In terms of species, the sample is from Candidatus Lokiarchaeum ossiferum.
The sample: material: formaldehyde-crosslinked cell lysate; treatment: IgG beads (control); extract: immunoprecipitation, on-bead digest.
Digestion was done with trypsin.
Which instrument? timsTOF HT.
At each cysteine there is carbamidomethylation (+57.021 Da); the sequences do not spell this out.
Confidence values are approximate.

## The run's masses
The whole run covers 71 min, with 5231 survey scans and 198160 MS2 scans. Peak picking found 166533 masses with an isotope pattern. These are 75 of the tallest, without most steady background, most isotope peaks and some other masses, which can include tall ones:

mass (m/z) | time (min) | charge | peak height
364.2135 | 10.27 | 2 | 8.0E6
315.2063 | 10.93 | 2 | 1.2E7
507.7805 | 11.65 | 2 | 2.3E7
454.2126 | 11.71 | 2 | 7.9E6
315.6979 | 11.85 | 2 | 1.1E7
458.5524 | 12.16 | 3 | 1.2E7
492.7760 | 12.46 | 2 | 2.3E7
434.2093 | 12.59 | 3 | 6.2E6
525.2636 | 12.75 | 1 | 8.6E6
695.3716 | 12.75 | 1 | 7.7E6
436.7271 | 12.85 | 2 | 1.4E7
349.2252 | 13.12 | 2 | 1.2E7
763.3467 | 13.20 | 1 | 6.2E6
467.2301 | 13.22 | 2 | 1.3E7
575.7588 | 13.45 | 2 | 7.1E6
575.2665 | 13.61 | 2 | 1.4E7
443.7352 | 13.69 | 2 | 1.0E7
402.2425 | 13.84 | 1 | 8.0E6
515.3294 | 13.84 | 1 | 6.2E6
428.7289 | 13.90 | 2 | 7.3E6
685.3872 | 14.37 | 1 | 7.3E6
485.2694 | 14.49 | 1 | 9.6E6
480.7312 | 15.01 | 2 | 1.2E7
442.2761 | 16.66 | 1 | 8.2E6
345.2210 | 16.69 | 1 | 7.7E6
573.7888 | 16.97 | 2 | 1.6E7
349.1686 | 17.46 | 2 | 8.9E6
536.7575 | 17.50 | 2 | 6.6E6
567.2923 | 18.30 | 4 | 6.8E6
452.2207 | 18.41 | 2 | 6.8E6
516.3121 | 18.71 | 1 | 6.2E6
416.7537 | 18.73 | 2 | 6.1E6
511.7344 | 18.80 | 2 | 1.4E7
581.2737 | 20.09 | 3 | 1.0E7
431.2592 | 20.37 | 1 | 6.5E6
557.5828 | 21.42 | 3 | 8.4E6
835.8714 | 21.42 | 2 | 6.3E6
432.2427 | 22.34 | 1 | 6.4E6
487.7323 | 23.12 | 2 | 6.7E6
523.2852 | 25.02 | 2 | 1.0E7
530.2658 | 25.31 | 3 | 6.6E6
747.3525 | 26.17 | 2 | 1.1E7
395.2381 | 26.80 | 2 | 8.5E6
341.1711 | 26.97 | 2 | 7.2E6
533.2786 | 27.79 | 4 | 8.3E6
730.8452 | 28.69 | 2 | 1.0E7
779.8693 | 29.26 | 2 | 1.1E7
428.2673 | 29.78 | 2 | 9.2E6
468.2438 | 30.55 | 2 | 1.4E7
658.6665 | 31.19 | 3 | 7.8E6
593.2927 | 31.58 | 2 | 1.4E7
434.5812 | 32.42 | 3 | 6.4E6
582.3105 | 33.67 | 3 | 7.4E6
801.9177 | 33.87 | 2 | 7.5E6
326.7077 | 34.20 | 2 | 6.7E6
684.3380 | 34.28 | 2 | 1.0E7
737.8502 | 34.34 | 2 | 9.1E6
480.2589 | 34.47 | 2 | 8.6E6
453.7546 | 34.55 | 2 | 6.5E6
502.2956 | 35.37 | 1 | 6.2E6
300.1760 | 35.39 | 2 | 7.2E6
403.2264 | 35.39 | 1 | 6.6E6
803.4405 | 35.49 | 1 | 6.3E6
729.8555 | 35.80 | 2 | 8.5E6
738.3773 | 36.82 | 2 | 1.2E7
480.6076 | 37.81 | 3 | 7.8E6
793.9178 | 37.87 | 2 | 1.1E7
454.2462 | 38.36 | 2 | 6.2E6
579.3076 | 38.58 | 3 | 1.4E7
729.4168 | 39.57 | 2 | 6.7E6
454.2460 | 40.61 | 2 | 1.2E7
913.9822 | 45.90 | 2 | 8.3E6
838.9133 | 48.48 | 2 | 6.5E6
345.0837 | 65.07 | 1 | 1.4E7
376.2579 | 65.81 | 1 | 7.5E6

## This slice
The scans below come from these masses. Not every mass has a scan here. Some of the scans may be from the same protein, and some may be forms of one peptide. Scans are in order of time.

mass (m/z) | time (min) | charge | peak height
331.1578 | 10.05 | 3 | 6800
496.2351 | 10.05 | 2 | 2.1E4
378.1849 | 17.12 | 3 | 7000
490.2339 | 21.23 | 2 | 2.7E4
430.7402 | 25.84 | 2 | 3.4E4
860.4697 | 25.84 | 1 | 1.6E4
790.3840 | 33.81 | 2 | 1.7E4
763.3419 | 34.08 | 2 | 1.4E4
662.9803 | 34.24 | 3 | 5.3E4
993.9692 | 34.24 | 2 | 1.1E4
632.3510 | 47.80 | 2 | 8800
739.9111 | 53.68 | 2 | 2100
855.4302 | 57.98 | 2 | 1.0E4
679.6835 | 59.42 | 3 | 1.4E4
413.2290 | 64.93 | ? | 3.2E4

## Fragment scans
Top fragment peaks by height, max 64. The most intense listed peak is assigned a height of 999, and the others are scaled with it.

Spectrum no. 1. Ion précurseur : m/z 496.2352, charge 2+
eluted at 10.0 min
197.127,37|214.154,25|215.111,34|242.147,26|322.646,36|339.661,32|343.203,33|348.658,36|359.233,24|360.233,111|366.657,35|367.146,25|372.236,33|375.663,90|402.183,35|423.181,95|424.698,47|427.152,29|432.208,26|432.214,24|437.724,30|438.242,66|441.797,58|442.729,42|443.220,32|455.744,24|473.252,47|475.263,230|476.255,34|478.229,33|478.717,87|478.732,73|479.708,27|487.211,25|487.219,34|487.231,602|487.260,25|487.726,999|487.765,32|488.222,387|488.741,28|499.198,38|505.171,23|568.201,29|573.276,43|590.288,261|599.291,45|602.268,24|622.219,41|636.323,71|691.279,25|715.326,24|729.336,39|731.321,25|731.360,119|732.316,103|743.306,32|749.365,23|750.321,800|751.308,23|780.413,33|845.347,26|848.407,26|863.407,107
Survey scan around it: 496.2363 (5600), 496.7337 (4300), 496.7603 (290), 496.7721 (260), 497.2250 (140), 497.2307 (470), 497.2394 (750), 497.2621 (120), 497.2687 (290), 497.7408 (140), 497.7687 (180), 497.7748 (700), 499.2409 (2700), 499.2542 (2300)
Candidate: QICDDRGK [high]
Source protein: dTDP-4-dehydrorhamnose 3,5-epimerase (NEF87_004329, A0ABY6I012)
Assigned peaks:
197.127,37 = ?|214.154,25 = a2|215.111,34 = ?|242.147,26 = b2|322.646,36 = ?|339.661,32 = ?|343.203,33 = y3-17|348.658,36 = ?|359.233,24 = ?|360.233,111 = y3|366.657,35 = y6-18^2+|367.146,25 = y6-17^2+|372.236,33 = ?|375.663,90 = y6^2+|402.183,35 = b3|423.181,95 = b7^2+|424.698,47 = ?|427.152,29 = ?|432.208,26 = y7^2+|432.214,24 = ?|437.724,30 = ?|438.242,66 = ?|441.797,58 = ?|442.729,42 = ?|443.220,32 = ?|455.744,24 = ?|473.252,47 = ?|475.263,230 = y4|476.255,34 = ?|478.229,33 = ?|478.717,87 = ?|478.732,73 = ?|479.708,27 = ?|487.211,25 = ?|487.219,34 = ?|487.231,602 = precursor-18^2+|487.260,25 = ?|487.726,999 = precursor-17^2+|487.765,32 = ?|488.222,387 = ?|488.741,28 = ?|499.198,38 = b4-18|505.171,23 = ?|568.201,29 = ?|573.276,43 = ?|590.288,261 = y5|599.291,45 = ?|602.268,24 = ?|622.219,41 = ?|636.323,71 = ?|691.279,25 = ?|715.326,24 = ?|729.336,39 = ?|731.321,25 = ?|731.360,119 = ?|732.316,103 = y6-18|743.306,32 = ?|749.365,23 = ?|750.321,800 = y6|751.308,23 = ?|780.413,33 = ?|845.347,26 = b7|848.407,26 = ?|863.407,107 = y7

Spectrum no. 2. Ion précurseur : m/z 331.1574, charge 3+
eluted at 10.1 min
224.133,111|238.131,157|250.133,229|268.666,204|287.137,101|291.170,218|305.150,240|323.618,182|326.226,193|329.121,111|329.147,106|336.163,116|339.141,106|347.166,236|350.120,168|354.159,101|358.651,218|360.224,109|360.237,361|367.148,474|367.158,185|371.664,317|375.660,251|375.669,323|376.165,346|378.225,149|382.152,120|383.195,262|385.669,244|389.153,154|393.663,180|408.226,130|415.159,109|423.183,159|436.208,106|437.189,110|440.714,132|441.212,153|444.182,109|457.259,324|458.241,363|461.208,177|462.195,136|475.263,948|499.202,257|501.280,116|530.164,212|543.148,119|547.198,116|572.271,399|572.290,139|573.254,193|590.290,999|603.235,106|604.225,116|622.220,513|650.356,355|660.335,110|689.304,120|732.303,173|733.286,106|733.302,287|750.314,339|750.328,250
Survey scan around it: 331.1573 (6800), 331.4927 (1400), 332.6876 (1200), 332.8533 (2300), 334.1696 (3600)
Same neutral mass as scan 1, at another charge and at about the same time. Recurring here: that scan's b7^2+, y3, y4, y5, y6 and y6^2+.
Candidate: QICDDRGK [fairly high]
Source protein: dTDP-4-dehydrorhamnose 3,5-epimerase (NEF87_004329, A0ABY6I012)
Assigned peaks:
224.133,111 = ?|238.131,157 = ?|250.133,229 = ?|268.666,204 = ?|287.137,101 = y5-17^2+|291.170,218 = ?|305.150,240 = ?|323.618,182 = ?|326.226,193 = ?|329.121,111 = ?|329.147,106 = ?|336.163,116 = ?|339.141,106 = ?|347.166,236 = ?|350.120,168 = ?|354.159,101 = ?|358.651,218 = ?|360.224,109 = ?|360.237,361 = y3|367.148,474 = y6-17^2+|367.158,185 = ?|371.664,317 = ?|375.660,251 = y6^2+|375.669,323 = ?|376.165,346 = ?|378.225,149 = ?|382.152,120 = ?|383.195,262 = ?|385.669,244 = b6-18^2+|389.153,154 = ?|393.663,180 = ?|408.226,130 = ?|415.159,109 = ?|423.183,159 = b7^2+|436.208,106 = ?|437.189,110 = ?|440.714,132 = ?|441.212,153 = ?|444.182,109 = DDRG internal|457.259,324 = y4-18|458.241,363 = y4-17|461.208,177 = ?|462.195,136 = ?|475.263,948 = y4|499.202,257 = b4-18|501.280,116 = ?|530.164,212 = ?|543.148,119 = ?|547.198,116 = CDDR internal|572.271,399 = ?|572.290,139 = ?|573.254,193 = ?|590.290,999 = y5|603.235,106 = ?|604.225,116 = ?|622.220,513 = ?|650.356,355 = ?|660.335,110 = ?|689.304,120 = ?|732.303,173 = y6-18|733.286,106 = y6-17|733.302,287 = ?|750.314,339 = y6|750.328,250 = ?

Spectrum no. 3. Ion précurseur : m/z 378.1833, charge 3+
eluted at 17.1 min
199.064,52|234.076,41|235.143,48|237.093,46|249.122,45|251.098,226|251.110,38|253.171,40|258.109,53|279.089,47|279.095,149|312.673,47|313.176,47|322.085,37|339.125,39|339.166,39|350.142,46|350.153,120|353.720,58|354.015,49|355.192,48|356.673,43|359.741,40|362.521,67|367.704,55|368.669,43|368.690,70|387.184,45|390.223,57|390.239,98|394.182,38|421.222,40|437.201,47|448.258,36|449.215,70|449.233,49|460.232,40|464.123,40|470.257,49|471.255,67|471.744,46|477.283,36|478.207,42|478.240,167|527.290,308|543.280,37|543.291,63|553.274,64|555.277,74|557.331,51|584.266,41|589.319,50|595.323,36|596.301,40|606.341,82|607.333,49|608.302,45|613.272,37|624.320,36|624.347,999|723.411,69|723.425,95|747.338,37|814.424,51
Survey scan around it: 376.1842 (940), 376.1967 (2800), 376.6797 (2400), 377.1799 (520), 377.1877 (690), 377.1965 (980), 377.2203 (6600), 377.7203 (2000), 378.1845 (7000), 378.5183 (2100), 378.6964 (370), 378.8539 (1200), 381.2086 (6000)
Candidate: MDYVPHDKK [fairly high]
Source protein: Glycine dehydrogenase (Decarboxylating) subunit 1 (NEF87_002432, A0ABY6HUW3)
Assigned peaks:
199.064,52 = ?|234.076,41 = ?|235.143,48 = ?|237.093,46 = ?|249.122,45 = ?|251.098,226 = ?|251.110,38 = ?|253.171,40 = ?|258.109,53 = ?|279.089,47 = ?|279.095,149 = ?|312.673,47 = y5^2+|313.176,47 = ?|322.085,37 = ?|339.125,39 = ?|339.166,39 = ?|350.142,46 = PHD internal|350.153,120 = ?|353.720,58 = ?|354.015,49 = ?|355.192,48 = ?|356.673,43 = ?|359.741,40 = ?|362.521,67 = ?|367.704,55 = ?|368.669,43 = ?|368.690,70 = ?|387.184,45 = ?|390.223,57 = ?|390.239,98 = y3|394.182,38 = ?|421.222,40 = ?|437.201,47 = ?|448.258,36 = ?|449.215,70 = VPHD internal|449.233,49 = ?|460.232,40 = ?|464.123,40 = ?|470.257,49 = ?|471.255,67 = ?|471.744,46 = ?|477.283,36 = ?|478.207,42 = ?|478.240,167 = PHDK internal|527.290,308 = y4|543.280,37 = ?|543.291,63 = ?|553.274,64 = ?|555.277,74 = ?|557.331,51 = ?|584.266,41 = ?|589.319,50 = ?|595.323,36 = ?|596.301,40 = ?|606.341,82 = y5-18|607.333,49 = ?|608.302,45 = ?|613.272,37 = ?|624.320,36 = ?|624.347,999 = y5|723.411,69 = y6|723.425,95 = ?|747.338,37 = ?|814.424,51 = ?

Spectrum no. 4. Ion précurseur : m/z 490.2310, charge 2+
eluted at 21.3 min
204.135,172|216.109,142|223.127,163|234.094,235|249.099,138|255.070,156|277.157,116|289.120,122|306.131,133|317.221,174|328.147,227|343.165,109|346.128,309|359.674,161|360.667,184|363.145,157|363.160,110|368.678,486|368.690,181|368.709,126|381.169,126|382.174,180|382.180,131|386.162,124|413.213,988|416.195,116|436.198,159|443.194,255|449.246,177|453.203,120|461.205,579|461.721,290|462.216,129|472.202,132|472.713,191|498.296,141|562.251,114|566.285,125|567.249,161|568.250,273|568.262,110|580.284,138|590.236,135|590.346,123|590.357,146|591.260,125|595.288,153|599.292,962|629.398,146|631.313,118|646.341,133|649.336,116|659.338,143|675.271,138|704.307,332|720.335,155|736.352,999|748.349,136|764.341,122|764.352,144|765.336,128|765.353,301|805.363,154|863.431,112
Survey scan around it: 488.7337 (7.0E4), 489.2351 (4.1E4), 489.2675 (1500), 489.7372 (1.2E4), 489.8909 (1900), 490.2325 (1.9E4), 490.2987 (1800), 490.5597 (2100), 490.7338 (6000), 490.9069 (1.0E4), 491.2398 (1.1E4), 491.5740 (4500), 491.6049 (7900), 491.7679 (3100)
Candidate: GWHWHEK [high]
Source protein: dTDP-4-dehydrorhamnose 3,5-epimerase (NEF87_004329, A0ABY6I012)
Assigned peaks:
204.135,172 = ?|216.109,142 = a2|223.127,163 = ?|234.094,235 = ?|249.099,138 = ?|255.070,156 = ?|277.157,116 = ?|289.120,122 = ?|306.131,133 = ?|317.221,174 = ?|328.147,227 = ?|343.165,109 = ?|346.128,309 = ?|359.674,161 = y5-18^2+|360.667,184 = ?|363.145,157 = ?|363.160,110 = b3-18|368.678,486 = y5^2+|368.690,181 = ?|368.709,126 = ?|381.169,126 = b3|382.174,180 = ?|382.180,131 = ?|386.162,124 = ?|413.213,988 = y3|416.195,116 = ?|436.198,159 = ?|443.194,255 = ?|449.246,177 = ?|453.203,120 = y6-17^2+|461.205,579 = HWH internal|461.721,290 = y6^2+|462.216,129 = ?|472.202,132 = ?|472.713,191 = ?|498.296,141 = ?|562.251,114 = ?|566.285,125 = ?|567.249,161 = b4|568.250,273 = ?|568.262,110 = ?|580.284,138 = ?|590.236,135 = ?|590.346,123 = ?|590.357,146 = ?|591.260,125 = ?|595.288,153 = ?|599.292,962 = y4|629.398,146 = ?|631.313,118 = ?|646.341,133 = ?|649.336,116 = ?|659.338,143 = ?|675.271,138 = ?|704.307,332 = b5|720.335,155 = ?|736.352,999 = y5|748.349,136 = ?|764.341,122 = ?|764.352,144 = ?|765.336,128 = ?|765.353,301 = ?|805.363,154 = ?|863.431,112 = ?

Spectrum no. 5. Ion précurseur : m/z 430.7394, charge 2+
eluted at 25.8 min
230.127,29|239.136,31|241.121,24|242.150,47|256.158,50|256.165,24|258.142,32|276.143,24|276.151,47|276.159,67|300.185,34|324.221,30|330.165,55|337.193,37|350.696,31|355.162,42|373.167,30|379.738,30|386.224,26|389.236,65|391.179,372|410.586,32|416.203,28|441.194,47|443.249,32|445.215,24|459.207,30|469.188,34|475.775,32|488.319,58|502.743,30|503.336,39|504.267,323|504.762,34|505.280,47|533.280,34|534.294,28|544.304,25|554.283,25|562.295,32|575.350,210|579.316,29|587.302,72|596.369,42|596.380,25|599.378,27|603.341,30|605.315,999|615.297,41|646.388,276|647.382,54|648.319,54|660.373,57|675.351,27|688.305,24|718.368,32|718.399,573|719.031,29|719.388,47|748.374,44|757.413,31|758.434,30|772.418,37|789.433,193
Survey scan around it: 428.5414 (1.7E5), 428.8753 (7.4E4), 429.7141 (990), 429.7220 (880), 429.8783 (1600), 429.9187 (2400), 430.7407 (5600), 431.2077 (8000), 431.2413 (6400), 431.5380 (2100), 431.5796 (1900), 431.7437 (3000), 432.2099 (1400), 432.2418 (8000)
Candidate: AALTIDEK [fairly high]
Source protein: Alpha-1-antiproteinase (SERPINA1, P34955, Bos taurus), a common contaminant
Assigned peaks:
230.127,29 = ?|239.136,31 = ?|241.121,24 = ?|242.150,47 = ?|256.158,50 = ?|256.165,24 = b3|258.142,32 = y2-18|276.143,24 = ?|276.151,47 = ?|276.159,67 = ?|300.185,34 = ?|324.221,30 = ?|330.165,55 = TID internal|337.193,37 = ?|350.696,31 = y6-18^2+|355.162,42 = ?|373.167,30 = ?|379.738,30 = ?|386.224,26 = ?|389.236,65 = ?|391.179,372 = y3|410.586,32 = ?|416.203,28 = ?|441.194,47 = ?|443.249,32 = LTID internal|445.215,24 = ?|459.207,30 = TIDE internal|469.188,34 = ?|475.775,32 = ?|488.319,58 = ?|502.743,30 = ?|503.336,39 = ?|504.267,323 = y4|504.762,34 = ?|505.280,47 = ?|533.280,34 = ?|534.294,28 = ?|544.304,25 = ?|554.283,25 = ?|562.295,32 = ?|575.350,210 = ?|579.316,29 = ?|587.302,72 = y5-18|596.369,42 = ?|596.380,25 = ?|599.378,27 = ?|603.341,30 = ?|605.315,999 = y5|615.297,41 = ?|646.388,276 = ?|647.382,54 = ?|648.319,54 = ?|660.373,57 = ?|675.351,27 = ?|688.305,24 = ?|718.368,32 = ?|718.399,573 = y6|719.031,29 = ?|719.388,47 = ?|748.374,44 = ?|757.413,31 = ?|758.434,30 = ?|772.418,37 = ?|789.433,193 = y7

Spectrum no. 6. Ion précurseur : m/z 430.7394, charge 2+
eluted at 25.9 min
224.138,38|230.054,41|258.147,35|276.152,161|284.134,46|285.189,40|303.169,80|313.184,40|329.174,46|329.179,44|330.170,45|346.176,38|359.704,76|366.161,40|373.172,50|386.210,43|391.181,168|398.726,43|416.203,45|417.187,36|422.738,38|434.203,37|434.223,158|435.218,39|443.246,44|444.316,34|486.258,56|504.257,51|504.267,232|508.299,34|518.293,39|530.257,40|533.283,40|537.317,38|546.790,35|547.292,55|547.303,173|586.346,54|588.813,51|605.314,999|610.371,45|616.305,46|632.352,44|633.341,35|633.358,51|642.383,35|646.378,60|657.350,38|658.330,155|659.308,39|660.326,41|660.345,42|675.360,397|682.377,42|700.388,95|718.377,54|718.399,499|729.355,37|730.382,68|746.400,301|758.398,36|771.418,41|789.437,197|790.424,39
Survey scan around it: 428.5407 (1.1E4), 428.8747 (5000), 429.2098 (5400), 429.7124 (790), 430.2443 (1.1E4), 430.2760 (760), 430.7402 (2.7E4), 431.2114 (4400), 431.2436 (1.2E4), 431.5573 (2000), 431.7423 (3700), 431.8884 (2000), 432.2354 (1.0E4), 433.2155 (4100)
Same precursor as scan 5 and at about the same time. Shared peaks include scan 5's y3, y4, y5, y6 and y7.
Candidate: AALTIDEK [high]
Source protein: Alpha-1-antiproteinase (SERPINA1, P34955, Bos taurus), a common contaminant
Assigned peaks:
224.138,38 = ?|230.054,41 = ?|258.147,35 = y2-18|276.152,161 = ?|284.134,46 = ?|285.189,40 = ?|303.169,80 = ?|313.184,40 = ?|329.174,46 = ?|329.179,44 = ?|330.170,45 = ?|346.176,38 = ?|359.704,76 = y6^2+|366.161,40 = ?|373.172,50 = y3-18|386.210,43 = ?|391.181,168 = y3|398.726,43 = ?|416.203,45 = ?|417.187,36 = ?|422.738,38 = ?|434.203,37 = ?|434.223,158 = ?|435.218,39 = ?|443.246,44 = ?|444.316,34 = ?|486.258,56 = y4-18|504.257,51 = ?|504.267,232 = y4|508.299,34 = ?|518.293,39 = ?|530.257,40 = ?|533.283,40 = ?|537.317,38 = ?|546.790,35 = ?|547.292,55 = ?|547.303,173 = ?|586.346,54 = ?|588.813,51 = ?|605.314,999 = y5|610.371,45 = ?|616.305,46 = ?|632.352,44 = ?|633.341,35 = ?|633.358,51 = ?|642.383,35 = ?|646.378,60 = ?|657.350,38 = ?|658.330,155 = ?|659.308,39 = ?|660.326,41 = ?|660.345,42 = ?|675.360,397 = ?|682.377,42 = ?|700.388,95 = y6-18|718.377,54 = ?|718.399,499 = y6|729.355,37 = ?|730.382,68 = ?|746.400,301 = ?|758.398,36 = ?|771.418,41 = ?|789.437,197 = y7|790.424,39 = ?

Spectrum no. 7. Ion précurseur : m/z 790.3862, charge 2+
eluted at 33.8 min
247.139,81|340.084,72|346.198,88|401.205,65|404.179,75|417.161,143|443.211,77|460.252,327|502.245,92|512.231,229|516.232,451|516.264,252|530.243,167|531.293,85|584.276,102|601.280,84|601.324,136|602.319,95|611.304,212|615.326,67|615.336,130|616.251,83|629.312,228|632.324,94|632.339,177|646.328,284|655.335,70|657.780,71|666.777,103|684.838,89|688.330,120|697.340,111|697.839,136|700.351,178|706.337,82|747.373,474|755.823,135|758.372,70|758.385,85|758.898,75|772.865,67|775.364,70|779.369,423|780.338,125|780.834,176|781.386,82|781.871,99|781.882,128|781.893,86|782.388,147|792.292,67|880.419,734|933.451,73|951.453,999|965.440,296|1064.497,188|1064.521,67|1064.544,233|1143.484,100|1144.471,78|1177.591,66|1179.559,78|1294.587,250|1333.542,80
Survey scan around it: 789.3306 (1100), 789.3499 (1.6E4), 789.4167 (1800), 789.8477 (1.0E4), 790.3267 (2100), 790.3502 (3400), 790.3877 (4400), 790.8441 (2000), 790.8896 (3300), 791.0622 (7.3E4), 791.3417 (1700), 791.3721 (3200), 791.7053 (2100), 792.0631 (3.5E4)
Candidate: SSEVLVCVTEQNSK [fairly high]
Source protein: Glycine dehydrogenase (Decarboxylating) subunit 1 (NEF87_002432, A0ABY6HUW3)
Assigned peaks:
247.139,81 = ?|340.084,72 = ?|346.198,88 = ?|401.205,65 = ?|404.179,75 = ?|417.161,143 = ?|443.211,77 = ?|460.252,327 = ?|502.245,92 = ?|512.231,229 = ?|516.232,451 = ?|516.264,252 = b5|530.243,167 = ?|531.293,85 = ?|584.276,102 = ?|601.280,84 = ?|601.324,136 = ?|602.319,95 = ?|611.304,212 = ?|615.326,67 = ?|615.336,130 = b6|616.251,83 = ?|629.312,228 = ?|632.324,94 = ?|632.339,177 = ?|646.328,284 = ?|655.335,70 = ?|657.780,71 = ?|666.777,103 = ?|684.838,89 = ?|688.330,120 = y6-18|697.340,111 = ?|697.839,136 = ?|700.351,178 = ?|706.337,82 = y6|747.373,474 = a7|755.823,135 = ?|758.372,70 = ?|758.385,85 = ?|758.898,75 = ?|772.865,67 = ?|775.364,70 = b7|779.369,423 = ?|780.338,125 = ?|780.834,176 = ?|781.386,82 = precursor-18^2+|781.871,99 = precursor-17^2+|781.882,128 = precursor-18^2+ isotope|781.893,86 = precursor-18^2+ isotope|782.388,147 = precursor-18^2+ 2nd isotope|792.292,67 = ?|880.419,734 = ?|933.451,73 = ?|951.453,999 = ?|965.440,296 = y8|1064.497,188 = y9|1064.521,67 = ?|1064.544,233 = ?|1143.484,100 = ?|1144.471,78 = ?|1177.591,66 = y10|1179.559,78 = ?|1294.587,250 = ?|1333.542,80 = ?

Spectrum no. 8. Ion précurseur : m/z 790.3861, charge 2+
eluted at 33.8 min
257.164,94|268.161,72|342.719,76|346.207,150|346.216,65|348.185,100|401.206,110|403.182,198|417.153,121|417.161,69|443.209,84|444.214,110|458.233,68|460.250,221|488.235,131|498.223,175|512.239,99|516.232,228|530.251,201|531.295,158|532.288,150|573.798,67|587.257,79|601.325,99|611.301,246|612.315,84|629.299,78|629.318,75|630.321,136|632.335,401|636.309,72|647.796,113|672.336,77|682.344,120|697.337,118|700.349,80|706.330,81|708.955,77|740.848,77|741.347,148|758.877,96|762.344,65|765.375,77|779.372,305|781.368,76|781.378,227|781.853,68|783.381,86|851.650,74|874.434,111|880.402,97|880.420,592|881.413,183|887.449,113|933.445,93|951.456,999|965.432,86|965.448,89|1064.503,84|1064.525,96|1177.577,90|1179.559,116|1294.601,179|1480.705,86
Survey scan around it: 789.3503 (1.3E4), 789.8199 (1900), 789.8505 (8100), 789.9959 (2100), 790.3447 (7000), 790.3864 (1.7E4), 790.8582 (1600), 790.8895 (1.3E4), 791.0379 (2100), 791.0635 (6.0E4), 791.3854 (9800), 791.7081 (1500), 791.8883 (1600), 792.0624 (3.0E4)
The same precursor as scan 7 and at about the same time. The peaks in common include that scan's y6, y8, y9 and y10.
Candidate: SSEVLVCVTEQNSK [fairly high]
Source protein: Glycine dehydrogenase (Decarboxylating) subunit 1 (NEF87_002432, A0ABY6HUW3)
Assigned peaks:
257.164,94 = ?|268.161,72 = ?|342.719,76 = ?|346.207,150 = ?|346.216,65 = ?|348.185,100 = y3|401.206,110 = ?|403.182,198 = b4|417.153,121 = ?|417.161,69 = ?|443.209,84 = ?|444.214,110 = ?|458.233,68 = y4-18|460.250,221 = ?|488.235,131 = ?|498.223,175 = ?|512.239,99 = ?|516.232,228 = ?|530.251,201 = ?|531.295,158 = ?|532.288,150 = ?|573.798,67 = ?|587.257,79 = ?|601.325,99 = ?|611.301,246 = ?|612.315,84 = ?|629.299,78 = ?|629.318,75 = ?|630.321,136 = y11-17^2+|632.335,401 = ?|636.309,72 = ?|647.796,113 = ?|672.336,77 = ?|682.344,120 = ?|697.337,118 = ?|700.349,80 = ?|706.330,81 = y6|708.955,77 = ?|740.848,77 = ?|741.347,148 = ?|758.877,96 = ?|762.344,65 = ?|765.375,77 = ?|779.372,305 = ?|781.368,76 = ?|781.378,227 = precursor-18^2+|781.853,68 = ?|783.381,86 = ?|851.650,74 = ?|874.434,111 = b8|880.402,97 = ?|880.420,592 = ?|881.413,183 = ?|887.449,113 = ?|933.445,93 = ?|951.456,999 = ?|965.432,86 = y8|965.448,89 = ?|1064.503,84 = y9|1064.525,96 = ?|1177.577,90 = y10|1179.559,116 = ?|1294.601,179 = ?|1480.705,86 = ?

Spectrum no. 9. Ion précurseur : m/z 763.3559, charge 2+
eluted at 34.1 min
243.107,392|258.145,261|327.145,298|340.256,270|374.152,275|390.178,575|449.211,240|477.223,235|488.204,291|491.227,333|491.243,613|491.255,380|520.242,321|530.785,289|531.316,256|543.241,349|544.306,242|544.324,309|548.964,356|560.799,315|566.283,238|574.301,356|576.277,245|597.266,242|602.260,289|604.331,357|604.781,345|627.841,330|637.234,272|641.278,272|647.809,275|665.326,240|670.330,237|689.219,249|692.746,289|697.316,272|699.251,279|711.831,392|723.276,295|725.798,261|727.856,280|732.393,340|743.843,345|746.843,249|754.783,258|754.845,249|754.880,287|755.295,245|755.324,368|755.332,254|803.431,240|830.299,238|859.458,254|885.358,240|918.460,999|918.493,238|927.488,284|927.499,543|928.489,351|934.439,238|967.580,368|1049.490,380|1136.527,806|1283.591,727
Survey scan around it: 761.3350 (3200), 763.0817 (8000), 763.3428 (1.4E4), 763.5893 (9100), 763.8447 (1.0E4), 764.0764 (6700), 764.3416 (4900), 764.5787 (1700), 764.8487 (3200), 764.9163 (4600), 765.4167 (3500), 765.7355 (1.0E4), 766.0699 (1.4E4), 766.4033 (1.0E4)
Candidate: NQFSMDAQIDTQK [high]
Source protein: Uncharacterized protein (NEF87_003893, A0ABY6HVQ4)
Assigned peaks:
243.107,392 = b2|258.145,261 = y2-17|327.145,298 = ?|340.256,270 = ?|374.152,275 = ?|390.178,575 = b3|449.211,240 = ?|477.223,235 = ?|488.204,291 = ?|491.227,333 = ?|491.243,613 = y4|491.255,380 = ?|520.242,321 = ?|530.785,289 = ?|531.316,256 = ?|543.241,349 = ?|544.306,242 = ?|544.324,309 = ?|548.964,356 = ?|560.799,315 = ?|566.283,238 = ?|574.301,356 = ?|576.277,245 = ?|597.266,242 = ?|602.260,289 = ?|604.331,357 = y5|604.781,345 = ?|627.841,330 = ?|637.234,272 = ?|641.278,272 = ?|647.809,275 = ?|665.326,240 = ?|670.330,237 = ?|689.219,249 = ?|692.746,289 = ?|697.316,272 = y12-18^2+|699.251,279 = ?|711.831,392 = ?|723.276,295 = b6|725.798,261 = ?|727.856,280 = ?|732.393,340 = y6|743.843,345 = ?|746.843,249 = ?|754.783,258 = ?|754.845,249 = precursor-17^2+|754.880,287 = ?|755.295,245 = ?|755.324,368 = ?|755.332,254 = ?|803.431,240 = y7|830.299,238 = ?|859.458,254 = ?|885.358,240 = ?|918.460,999 = y8|918.493,238 = ?|927.488,284 = ?|927.499,543 = ?|928.489,351 = ?|934.439,238 = ?|967.580,368 = ?|1049.490,380 = y9|1136.527,806 = y10|1283.591,727 = y11

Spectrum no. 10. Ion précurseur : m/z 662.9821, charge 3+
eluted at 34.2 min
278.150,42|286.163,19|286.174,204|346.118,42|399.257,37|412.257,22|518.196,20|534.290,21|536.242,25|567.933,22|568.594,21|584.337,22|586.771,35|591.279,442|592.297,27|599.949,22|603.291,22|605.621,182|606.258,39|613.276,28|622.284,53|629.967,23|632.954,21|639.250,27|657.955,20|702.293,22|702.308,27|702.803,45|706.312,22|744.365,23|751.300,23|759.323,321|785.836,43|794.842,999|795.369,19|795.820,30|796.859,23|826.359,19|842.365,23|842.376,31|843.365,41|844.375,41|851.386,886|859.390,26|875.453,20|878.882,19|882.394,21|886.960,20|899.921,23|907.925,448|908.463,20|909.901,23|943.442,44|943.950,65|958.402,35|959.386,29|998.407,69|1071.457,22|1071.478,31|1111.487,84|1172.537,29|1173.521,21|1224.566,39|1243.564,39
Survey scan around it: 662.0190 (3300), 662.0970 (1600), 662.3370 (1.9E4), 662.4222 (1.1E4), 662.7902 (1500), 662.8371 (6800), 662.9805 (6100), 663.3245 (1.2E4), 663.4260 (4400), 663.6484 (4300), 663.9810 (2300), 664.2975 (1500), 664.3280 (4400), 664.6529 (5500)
Candidate: TAIIANCATIDHDPSEMK [high]
Source protein: dTDP-4-dehydrorhamnose 3,5-epimerase (NEF87_004329, A0ABY6I012)
Assigned peaks:
278.150,42 = y2|286.163,19 = ?|286.174,204 = b3|346.118,42 = ANC internal|399.257,37 = b4|412.257,22 = IIAN internal|518.196,20 = ?|534.290,21 = ?|536.242,25 = y9^2+|567.933,22 = ?|568.594,21 = ?|584.337,22 = b6|586.771,35 = y10^2+|591.279,442 = y5|592.297,27 = ?|599.949,22 = ?|603.291,22 = ?|605.621,182 = y16^3+|606.258,39 = ?|613.276,28 = y11-18^2+|622.284,53 = y11^2+|629.967,23 = ?|632.954,21 = ?|639.250,27 = ?|657.955,20 = ?|702.293,22 = y12^2+|702.308,27 = ?|702.803,45 = ?|706.312,22 = y6|744.365,23 = b7|751.300,23 = ?|759.323,321 = y13^2+|785.836,43 = y14-18^2+|794.842,999 = y14^2+|795.369,19 = ?|795.820,30 = ?|796.859,23 = ?|826.359,19 = ?|842.365,23 = ?|842.376,31 = y15-18^2+|843.365,41 = y7|844.375,41 = y7 isotope|851.386,886 = y15^2+|859.390,26 = ?|875.453,20 = ?|878.882,19 = ?|882.394,21 = ?|886.960,20 = ?|899.921,23 = ?|907.925,448 = y16^2+|908.463,20 = ?|909.901,23 = ?|943.442,44 = y17^2+|943.950,65 = y17^2+ isotope|958.402,35 = y8|959.386,29 = ?|998.407,69 = ?|1071.457,22 = ?|1071.478,31 = y9|1111.487,84 = ?|1172.537,29 = y10|1173.521,21 = ?|1224.566,39 = ?|1243.564,39 = y11

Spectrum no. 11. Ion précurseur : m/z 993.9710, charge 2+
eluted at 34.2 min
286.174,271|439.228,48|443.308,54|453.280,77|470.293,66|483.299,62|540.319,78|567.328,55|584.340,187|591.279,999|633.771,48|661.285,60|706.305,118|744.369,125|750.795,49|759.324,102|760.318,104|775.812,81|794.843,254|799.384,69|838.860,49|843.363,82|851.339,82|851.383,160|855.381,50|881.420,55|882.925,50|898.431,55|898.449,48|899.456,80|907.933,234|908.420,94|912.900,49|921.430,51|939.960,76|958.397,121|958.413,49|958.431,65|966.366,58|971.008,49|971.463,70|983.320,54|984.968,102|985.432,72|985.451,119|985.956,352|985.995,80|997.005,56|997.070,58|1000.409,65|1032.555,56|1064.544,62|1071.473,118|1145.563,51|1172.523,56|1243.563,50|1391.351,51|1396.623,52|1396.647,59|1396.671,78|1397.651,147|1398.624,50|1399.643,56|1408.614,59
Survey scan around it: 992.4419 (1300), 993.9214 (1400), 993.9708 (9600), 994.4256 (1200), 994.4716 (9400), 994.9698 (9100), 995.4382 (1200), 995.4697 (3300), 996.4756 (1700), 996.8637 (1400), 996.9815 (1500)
Same neutral mass as scan 10, in a different charge state and at about the same time. The peaks in common include scan 10's y8, y9, y10, y11, y13^2+, y14^2+, y15^2+ and y16^2+.
Candidate: TAIIANCATIDHDPSEMK [high]
Source protein: dTDP-4-dehydrorhamnose 3,5-epimerase (NEF87_004329, A0ABY6I012)
Assigned peaks:
286.174,271 = b3|439.228,48 = ?|443.308,54 = ?|453.280,77 = ?|470.293,66 = b5|483.299,62 = ?|540.319,78 = ?|567.328,55 = ?|584.340,187 = b6|591.279,999 = y5|633.771,48 = ?|661.285,60 = ?|706.305,118 = y6|744.369,125 = b7|750.795,49 = y13-17^2+|759.324,102 = y13^2+|760.318,104 = ?|775.812,81 = ?|794.843,254 = y14^2+|799.384,69 = ?|838.860,49 = ?|843.363,82 = y7|851.339,82 = ?|851.383,160 = y15^2+|855.381,50 = b16^2+|881.420,55 = ?|882.925,50 = ?|898.431,55 = ?|898.449,48 = b9-18|899.456,80 = ?|907.933,234 = y16^2+|908.420,94 = ?|912.900,49 = ?|921.430,51 = ?|939.960,76 = ?|958.397,121 = y8|958.413,49 = ?|958.431,65 = ?|966.366,58 = ?|971.008,49 = ?|971.463,70 = ?|983.320,54 = ?|984.968,102 = precursor-18^2+|985.432,72 = ?|985.451,119 = precursor-17^2+|985.956,352 = ?|985.995,80 = ?|997.005,56 = ?|997.070,58 = ?|1000.409,65 = ?|1032.555,56 = ?|1064.544,62 = ?|1071.473,118 = y9|1145.563,51 = ?|1172.523,56 = y10|1243.563,50 = y11|1391.351,51 = ?|1396.623,52 = ?|1396.647,59 = b13|1396.671,78 = ?|1397.651,147 = ?|1398.624,50 = ?|1399.643,56 = ?|1408.614,59 = ?

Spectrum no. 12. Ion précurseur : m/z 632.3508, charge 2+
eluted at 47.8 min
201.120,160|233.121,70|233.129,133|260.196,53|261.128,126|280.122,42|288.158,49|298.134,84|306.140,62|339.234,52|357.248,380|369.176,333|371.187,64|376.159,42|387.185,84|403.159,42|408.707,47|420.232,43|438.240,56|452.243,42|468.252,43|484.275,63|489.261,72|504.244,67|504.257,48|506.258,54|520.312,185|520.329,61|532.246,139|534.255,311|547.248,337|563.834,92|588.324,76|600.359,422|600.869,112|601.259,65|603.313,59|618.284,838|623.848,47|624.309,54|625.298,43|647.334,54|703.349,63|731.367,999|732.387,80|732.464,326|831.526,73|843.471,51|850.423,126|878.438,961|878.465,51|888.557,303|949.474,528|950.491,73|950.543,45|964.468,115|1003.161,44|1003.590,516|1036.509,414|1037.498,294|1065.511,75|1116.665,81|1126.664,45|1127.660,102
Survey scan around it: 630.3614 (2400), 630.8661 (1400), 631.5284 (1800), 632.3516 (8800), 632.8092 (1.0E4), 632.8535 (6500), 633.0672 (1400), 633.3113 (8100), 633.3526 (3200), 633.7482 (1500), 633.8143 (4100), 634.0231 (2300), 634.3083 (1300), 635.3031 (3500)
Candidate: M[Oxidation]IDGVVIYPLK [high]
Source protein: dTDP-4-dehydrorhamnose 3,5-epimerase (NEF87_004329, A0ABY6I012)
Assigned peaks:
201.120,160 = ?|233.121,70 = ?|233.129,133 = a2|260.196,53 = y2|261.128,126 = b2|280.122,42 = ?|288.158,49 = ?|298.134,84 = ?|306.140,62 = ?|339.234,52 = ?|357.248,380 = y3|369.176,333 = b4-64|371.187,64 = ?|376.159,42 = b3|387.185,84 = ?|403.159,42 = ?|408.707,47 = ?|420.232,43 = ?|438.240,56 = ?|452.243,42 = ?|468.252,43 = ?|484.275,63 = ?|489.261,72 = ?|504.244,67 = ?|504.257,48 = ?|506.258,54 = ?|520.312,185 = y4|520.329,61 = ?|532.246,139 = b5|534.255,311 = ?|547.248,337 = ?|563.834,92 = ?|588.324,76 = ?|600.359,422 = precursor-64^2+|600.869,112 = ?|601.259,65 = ?|603.313,59 = ?|618.284,838 = ?|623.848,47 = precursor-17^2+|624.309,54 = ?|625.298,43 = ?|647.334,54 = ?|703.349,63 = ?|731.367,999 = ?|732.387,80 = ?|732.464,326 = y6|831.526,73 = y7|843.471,51 = ?|850.423,126 = ?|878.438,961 = ?|878.465,51 = ?|888.557,303 = y8|949.474,528 = ?|950.491,73 = ?|950.543,45 = ?|964.468,115 = ?|1003.161,44 = ?|1003.590,516 = y9|1036.509,414 = ?|1037.498,294 = ?|1065.511,75 = ?|1116.665,81 = y10|1126.664,45 = ?|1127.660,102 = ?
Probable second peptide in the scan: DLSAFLANEER (2+), giving b4 387.185, b5 534.255, y4 547.248, y5 618.284, y6 731.367, y7 878.438, y8 949.474, y9 1036.509

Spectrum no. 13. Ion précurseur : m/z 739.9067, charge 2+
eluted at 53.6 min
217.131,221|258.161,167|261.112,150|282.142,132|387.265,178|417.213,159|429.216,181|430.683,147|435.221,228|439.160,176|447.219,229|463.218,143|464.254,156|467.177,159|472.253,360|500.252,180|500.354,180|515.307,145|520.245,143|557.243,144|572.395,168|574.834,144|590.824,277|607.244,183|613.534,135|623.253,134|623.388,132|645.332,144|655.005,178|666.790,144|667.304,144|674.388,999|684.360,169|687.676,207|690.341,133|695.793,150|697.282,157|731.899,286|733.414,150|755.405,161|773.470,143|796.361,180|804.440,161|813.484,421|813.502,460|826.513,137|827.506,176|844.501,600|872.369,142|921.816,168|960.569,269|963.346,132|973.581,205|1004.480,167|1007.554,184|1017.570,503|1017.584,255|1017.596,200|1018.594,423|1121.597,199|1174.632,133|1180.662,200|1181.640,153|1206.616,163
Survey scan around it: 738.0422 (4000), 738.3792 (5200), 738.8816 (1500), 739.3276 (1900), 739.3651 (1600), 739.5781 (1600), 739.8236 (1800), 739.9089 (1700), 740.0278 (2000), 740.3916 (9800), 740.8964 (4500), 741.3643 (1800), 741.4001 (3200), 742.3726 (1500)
Candidate: MILNYAVPIGM[Oxidation]IK [high]
Source protein: dTDP-4-dehydrorhamnose 3,5-epimerase (NEF87_004329, A0ABY6I012)
Assigned peaks:
217.131,221 = ?|258.161,167 = ?|261.112,150 = ?|282.142,132 = ?|387.265,178 = ?|417.213,159 = ?|429.216,181 = ?|430.683,147 = ?|435.221,228 = ?|439.160,176 = ?|447.219,229 = y4-17|463.218,143 = ?|464.254,156 = y4|467.177,159 = ?|472.253,360 = b4|500.252,180 = ?|500.354,180 = ?|515.307,145 = ?|520.245,143 = ?|557.243,144 = ?|572.395,168 = ?|574.834,144 = ?|590.824,277 = ?|607.244,183 = ?|613.534,135 = ?|623.253,134 = ?|623.388,132 = ?|645.332,144 = ?|655.005,178 = ?|666.790,144 = ?|667.304,144 = ?|674.388,999 = y6|684.360,169 = ?|687.676,207 = ?|690.341,133 = ?|695.793,150 = ?|697.282,157 = ?|731.899,286 = ?|733.414,150 = ?|755.405,161 = ?|773.470,143 = y7|796.361,180 = ?|804.440,161 = ?|813.484,421 = ?|813.502,460 = ?|826.513,137 = ?|827.506,176 = ?|844.501,600 = y8|872.369,142 = ?|921.816,168 = ?|960.569,269 = ?|963.346,132 = ?|973.581,205 = ?|1004.480,167 = ?|1007.554,184 = y9|1017.570,503 = ?|1017.584,255 = ?|1017.596,200 = ?|1018.594,423 = ?|1121.597,199 = y10|1174.632,133 = ?|1180.662,200 = ?|1181.640,153 = ?|1206.616,163 = ?

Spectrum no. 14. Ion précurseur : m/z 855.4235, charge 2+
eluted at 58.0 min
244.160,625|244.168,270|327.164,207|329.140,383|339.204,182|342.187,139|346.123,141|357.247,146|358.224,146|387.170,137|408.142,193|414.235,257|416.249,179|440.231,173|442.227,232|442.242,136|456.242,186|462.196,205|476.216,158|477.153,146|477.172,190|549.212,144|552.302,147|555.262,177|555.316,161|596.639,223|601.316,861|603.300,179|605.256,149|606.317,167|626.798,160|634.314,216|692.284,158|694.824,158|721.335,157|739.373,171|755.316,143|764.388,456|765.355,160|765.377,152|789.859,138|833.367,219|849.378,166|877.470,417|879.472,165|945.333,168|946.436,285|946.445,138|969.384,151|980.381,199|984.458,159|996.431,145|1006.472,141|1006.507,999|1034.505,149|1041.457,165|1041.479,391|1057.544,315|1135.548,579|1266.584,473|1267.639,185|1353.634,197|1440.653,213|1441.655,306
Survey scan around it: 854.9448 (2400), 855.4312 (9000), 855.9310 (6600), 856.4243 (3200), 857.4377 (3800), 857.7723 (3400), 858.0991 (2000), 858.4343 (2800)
Candidate: IGVSSMEELYEDIPK [high]
Source protein: Glycine dehydrogenase (Decarboxylating) subunit 1 (NEF87_002432, A0ABY6HUW3)
Assigned peaks:
244.160,625 = ?|244.168,270 = y2|327.164,207 = ?|329.140,383 = ?|339.204,182 = b4-18|342.187,139 = ?|346.123,141 = ?|357.247,146 = y3|358.224,146 = ?|387.170,137 = ?|408.142,193 = YED internal|414.235,257 = ?|416.249,179 = ?|440.231,173 = ?|442.227,232 = ?|442.242,136 = ?|456.242,186 = ?|462.196,205 = ?|476.216,158 = ?|477.153,146 = ?|477.172,190 = ?|549.212,144 = ?|552.302,147 = ?|555.262,177 = ?|555.316,161 = ?|596.639,223 = ?|601.316,861 = y5|603.300,179 = ?|605.256,149 = ?|606.317,167 = ?|626.798,160 = ?|634.314,216 = ?|692.284,158 = ?|694.824,158 = ?|721.335,157 = ?|739.373,171 = ?|755.316,143 = ?|764.388,456 = y6|765.355,160 = ?|765.377,152 = ?|789.859,138 = y14-18^2+|833.367,219 = b8|849.378,166 = ?|877.470,417 = y7|879.472,165 = ?|945.333,168 = ?|946.436,285 = ?|946.445,138 = b9|969.384,151 = ?|980.381,199 = ?|984.458,159 = ?|996.431,145 = ?|1006.472,141 = ?|1006.507,999 = y8|1034.505,149 = ?|1041.457,165 = ?|1041.479,391 = ?|1057.544,315 = ?|1135.548,579 = y9|1266.584,473 = y10|1267.639,185 = ?|1353.634,197 = y11|1440.653,213 = y12|1441.655,306 = y12 isotope

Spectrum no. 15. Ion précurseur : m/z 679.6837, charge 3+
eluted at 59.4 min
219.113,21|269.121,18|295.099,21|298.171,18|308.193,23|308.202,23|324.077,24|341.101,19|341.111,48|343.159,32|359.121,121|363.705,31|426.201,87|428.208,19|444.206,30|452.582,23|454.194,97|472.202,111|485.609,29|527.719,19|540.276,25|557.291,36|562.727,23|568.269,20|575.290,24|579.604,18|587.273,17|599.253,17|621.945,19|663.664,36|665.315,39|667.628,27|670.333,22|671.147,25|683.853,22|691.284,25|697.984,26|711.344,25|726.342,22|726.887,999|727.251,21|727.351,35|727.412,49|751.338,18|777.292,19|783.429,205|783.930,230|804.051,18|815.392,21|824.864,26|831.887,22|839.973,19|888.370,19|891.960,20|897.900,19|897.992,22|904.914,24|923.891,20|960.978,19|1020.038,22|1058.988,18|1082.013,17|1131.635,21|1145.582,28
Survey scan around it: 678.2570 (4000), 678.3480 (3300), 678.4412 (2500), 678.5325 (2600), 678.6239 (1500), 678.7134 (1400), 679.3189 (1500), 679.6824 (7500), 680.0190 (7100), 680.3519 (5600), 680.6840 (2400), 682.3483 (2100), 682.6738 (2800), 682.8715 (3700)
Candidate: ENDILPPLPLSHYFPER [fairly high]
Source protein: Glycine dehydrogenase (Decarboxylating) subunit 1 (NEF87_002432, A0ABY6HUW3)
Assigned peaks:
219.113,21 = ?|269.121,18 = ?|295.099,21 = ?|298.171,18 = ?|308.193,23 = ?|308.202,23 = ?|324.077,24 = ?|341.101,19 = ?|341.111,48 = b3-18|343.159,32 = ?|359.121,121 = b3|363.705,31 = ?|426.201,87 = ?|428.208,19 = ?|444.206,30 = a4|452.582,23 = ?|454.194,97 = b4-18|472.202,111 = b4|485.609,29 = ?|527.719,19 = ?|540.276,25 = ?|557.291,36 = ?|562.727,23 = ?|568.269,20 = b5-17|575.290,24 = ?|579.604,18 = ?|587.273,17 = ?|599.253,17 = ?|621.945,19 = ?|663.664,36 = ?|665.315,39 = b6-17|667.628,27 = ?|670.333,22 = ?|671.147,25 = ?|683.853,22 = ?|691.284,25 = ?|697.984,26 = ?|711.344,25 = y5|726.342,22 = ?|726.887,999 = y12^2+|727.251,21 = ?|727.351,35 = ?|727.412,49 = ?|751.338,18 = ?|777.292,19 = ?|783.429,205 = y13^2+|783.930,230 = y13^2+ isotope|804.051,18 = ?|815.392,21 = ?|824.864,26 = ?|831.887,22 = ?|839.973,19 = y14^2+|888.370,19 = ?|891.960,20 = ?|897.900,19 = ?|897.992,22 = ?|904.914,24 = ?|923.891,20 = ?|960.978,19 = ?|1020.038,22 = ?|1058.988,18 = ?|1082.013,17 = ?|1131.635,21 = ?|1145.582,28 = y9

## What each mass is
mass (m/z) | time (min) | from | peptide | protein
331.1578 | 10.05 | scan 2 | QICDDRGK | dTDP-4-dehydrorhamnose 3,5-epimerase (A0ABY6I012)
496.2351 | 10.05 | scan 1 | QICDDRGK | dTDP-4-dehydrorhamnose 3,5-epimerase (A0ABY6I012)
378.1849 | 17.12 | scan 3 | MDYVPHDKK | Glycine dehydrogenase (Decarboxylating) subunit 1 (A0ABY6HUW3)
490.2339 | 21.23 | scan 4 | GWHWHEK | dTDP-4-dehydrorhamnose 3,5-epimerase (A0ABY6I012)
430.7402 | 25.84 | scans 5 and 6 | AALTIDEK | SERPINA1 of Bos taurus, a contaminant
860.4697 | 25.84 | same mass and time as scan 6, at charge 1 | AALTIDEK | SERPINA1 of Bos taurus, a contaminant
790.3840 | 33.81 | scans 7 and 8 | SSEVLVCVTEQNSK | Glycine dehydrogenase (Decarboxylating) subunit 1 (A0ABY6HUW3)
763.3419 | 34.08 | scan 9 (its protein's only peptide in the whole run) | NQFSMDAQIDTQK | Uncharacterized protein (A0ABY6HVQ4) (rests on one peptide)
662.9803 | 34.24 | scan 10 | TAIIANCATIDHDPSEMK | dTDP-4-dehydrorhamnose 3,5-epimerase (A0ABY6I012)
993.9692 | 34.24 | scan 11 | TAIIANCATIDHDPSEMK | dTDP-4-dehydrorhamnose 3,5-epimerase (A0ABY6I012)
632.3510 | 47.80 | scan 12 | M[Oxidation]IDGVVIYPLK | dTDP-4-dehydrorhamnose 3,5-epimerase (A0ABY6I012)
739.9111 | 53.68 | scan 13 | MILNYAVPIGM[Oxidation]IK | dTDP-4-dehydrorhamnose 3,5-epimerase (A0ABY6I012)
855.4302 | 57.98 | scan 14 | IGVSSMEELYEDIPK | Glycine dehydrogenase (Decarboxylating) subunit 1 (A0ABY6HUW3)
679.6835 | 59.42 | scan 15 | ENDILPPLPLSHYFPER | Glycine dehydrogenase (Decarboxylating) subunit 1 (A0ABY6HUW3)
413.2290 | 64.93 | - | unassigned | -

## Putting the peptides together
- Scans 1, 2, 4, 10, 11, 12 and 13: 5 peptides of dTDP-4-dehydrorhamnose 3,5-epimerase (NEF87_004329, A0ABY6I012). These scans cover residues 1-19, 49-68 and 114-131 of its 149 residues.
- Scans 3, 7, 8, 14 and 15: 4 peptides of Glycine dehydrogenase (Decarboxylating) subunit 1 (NEF87_002432, A0ABY6HUW3). These scans cover residues 1-9, 18-32 and 393-423 of its 438 residues.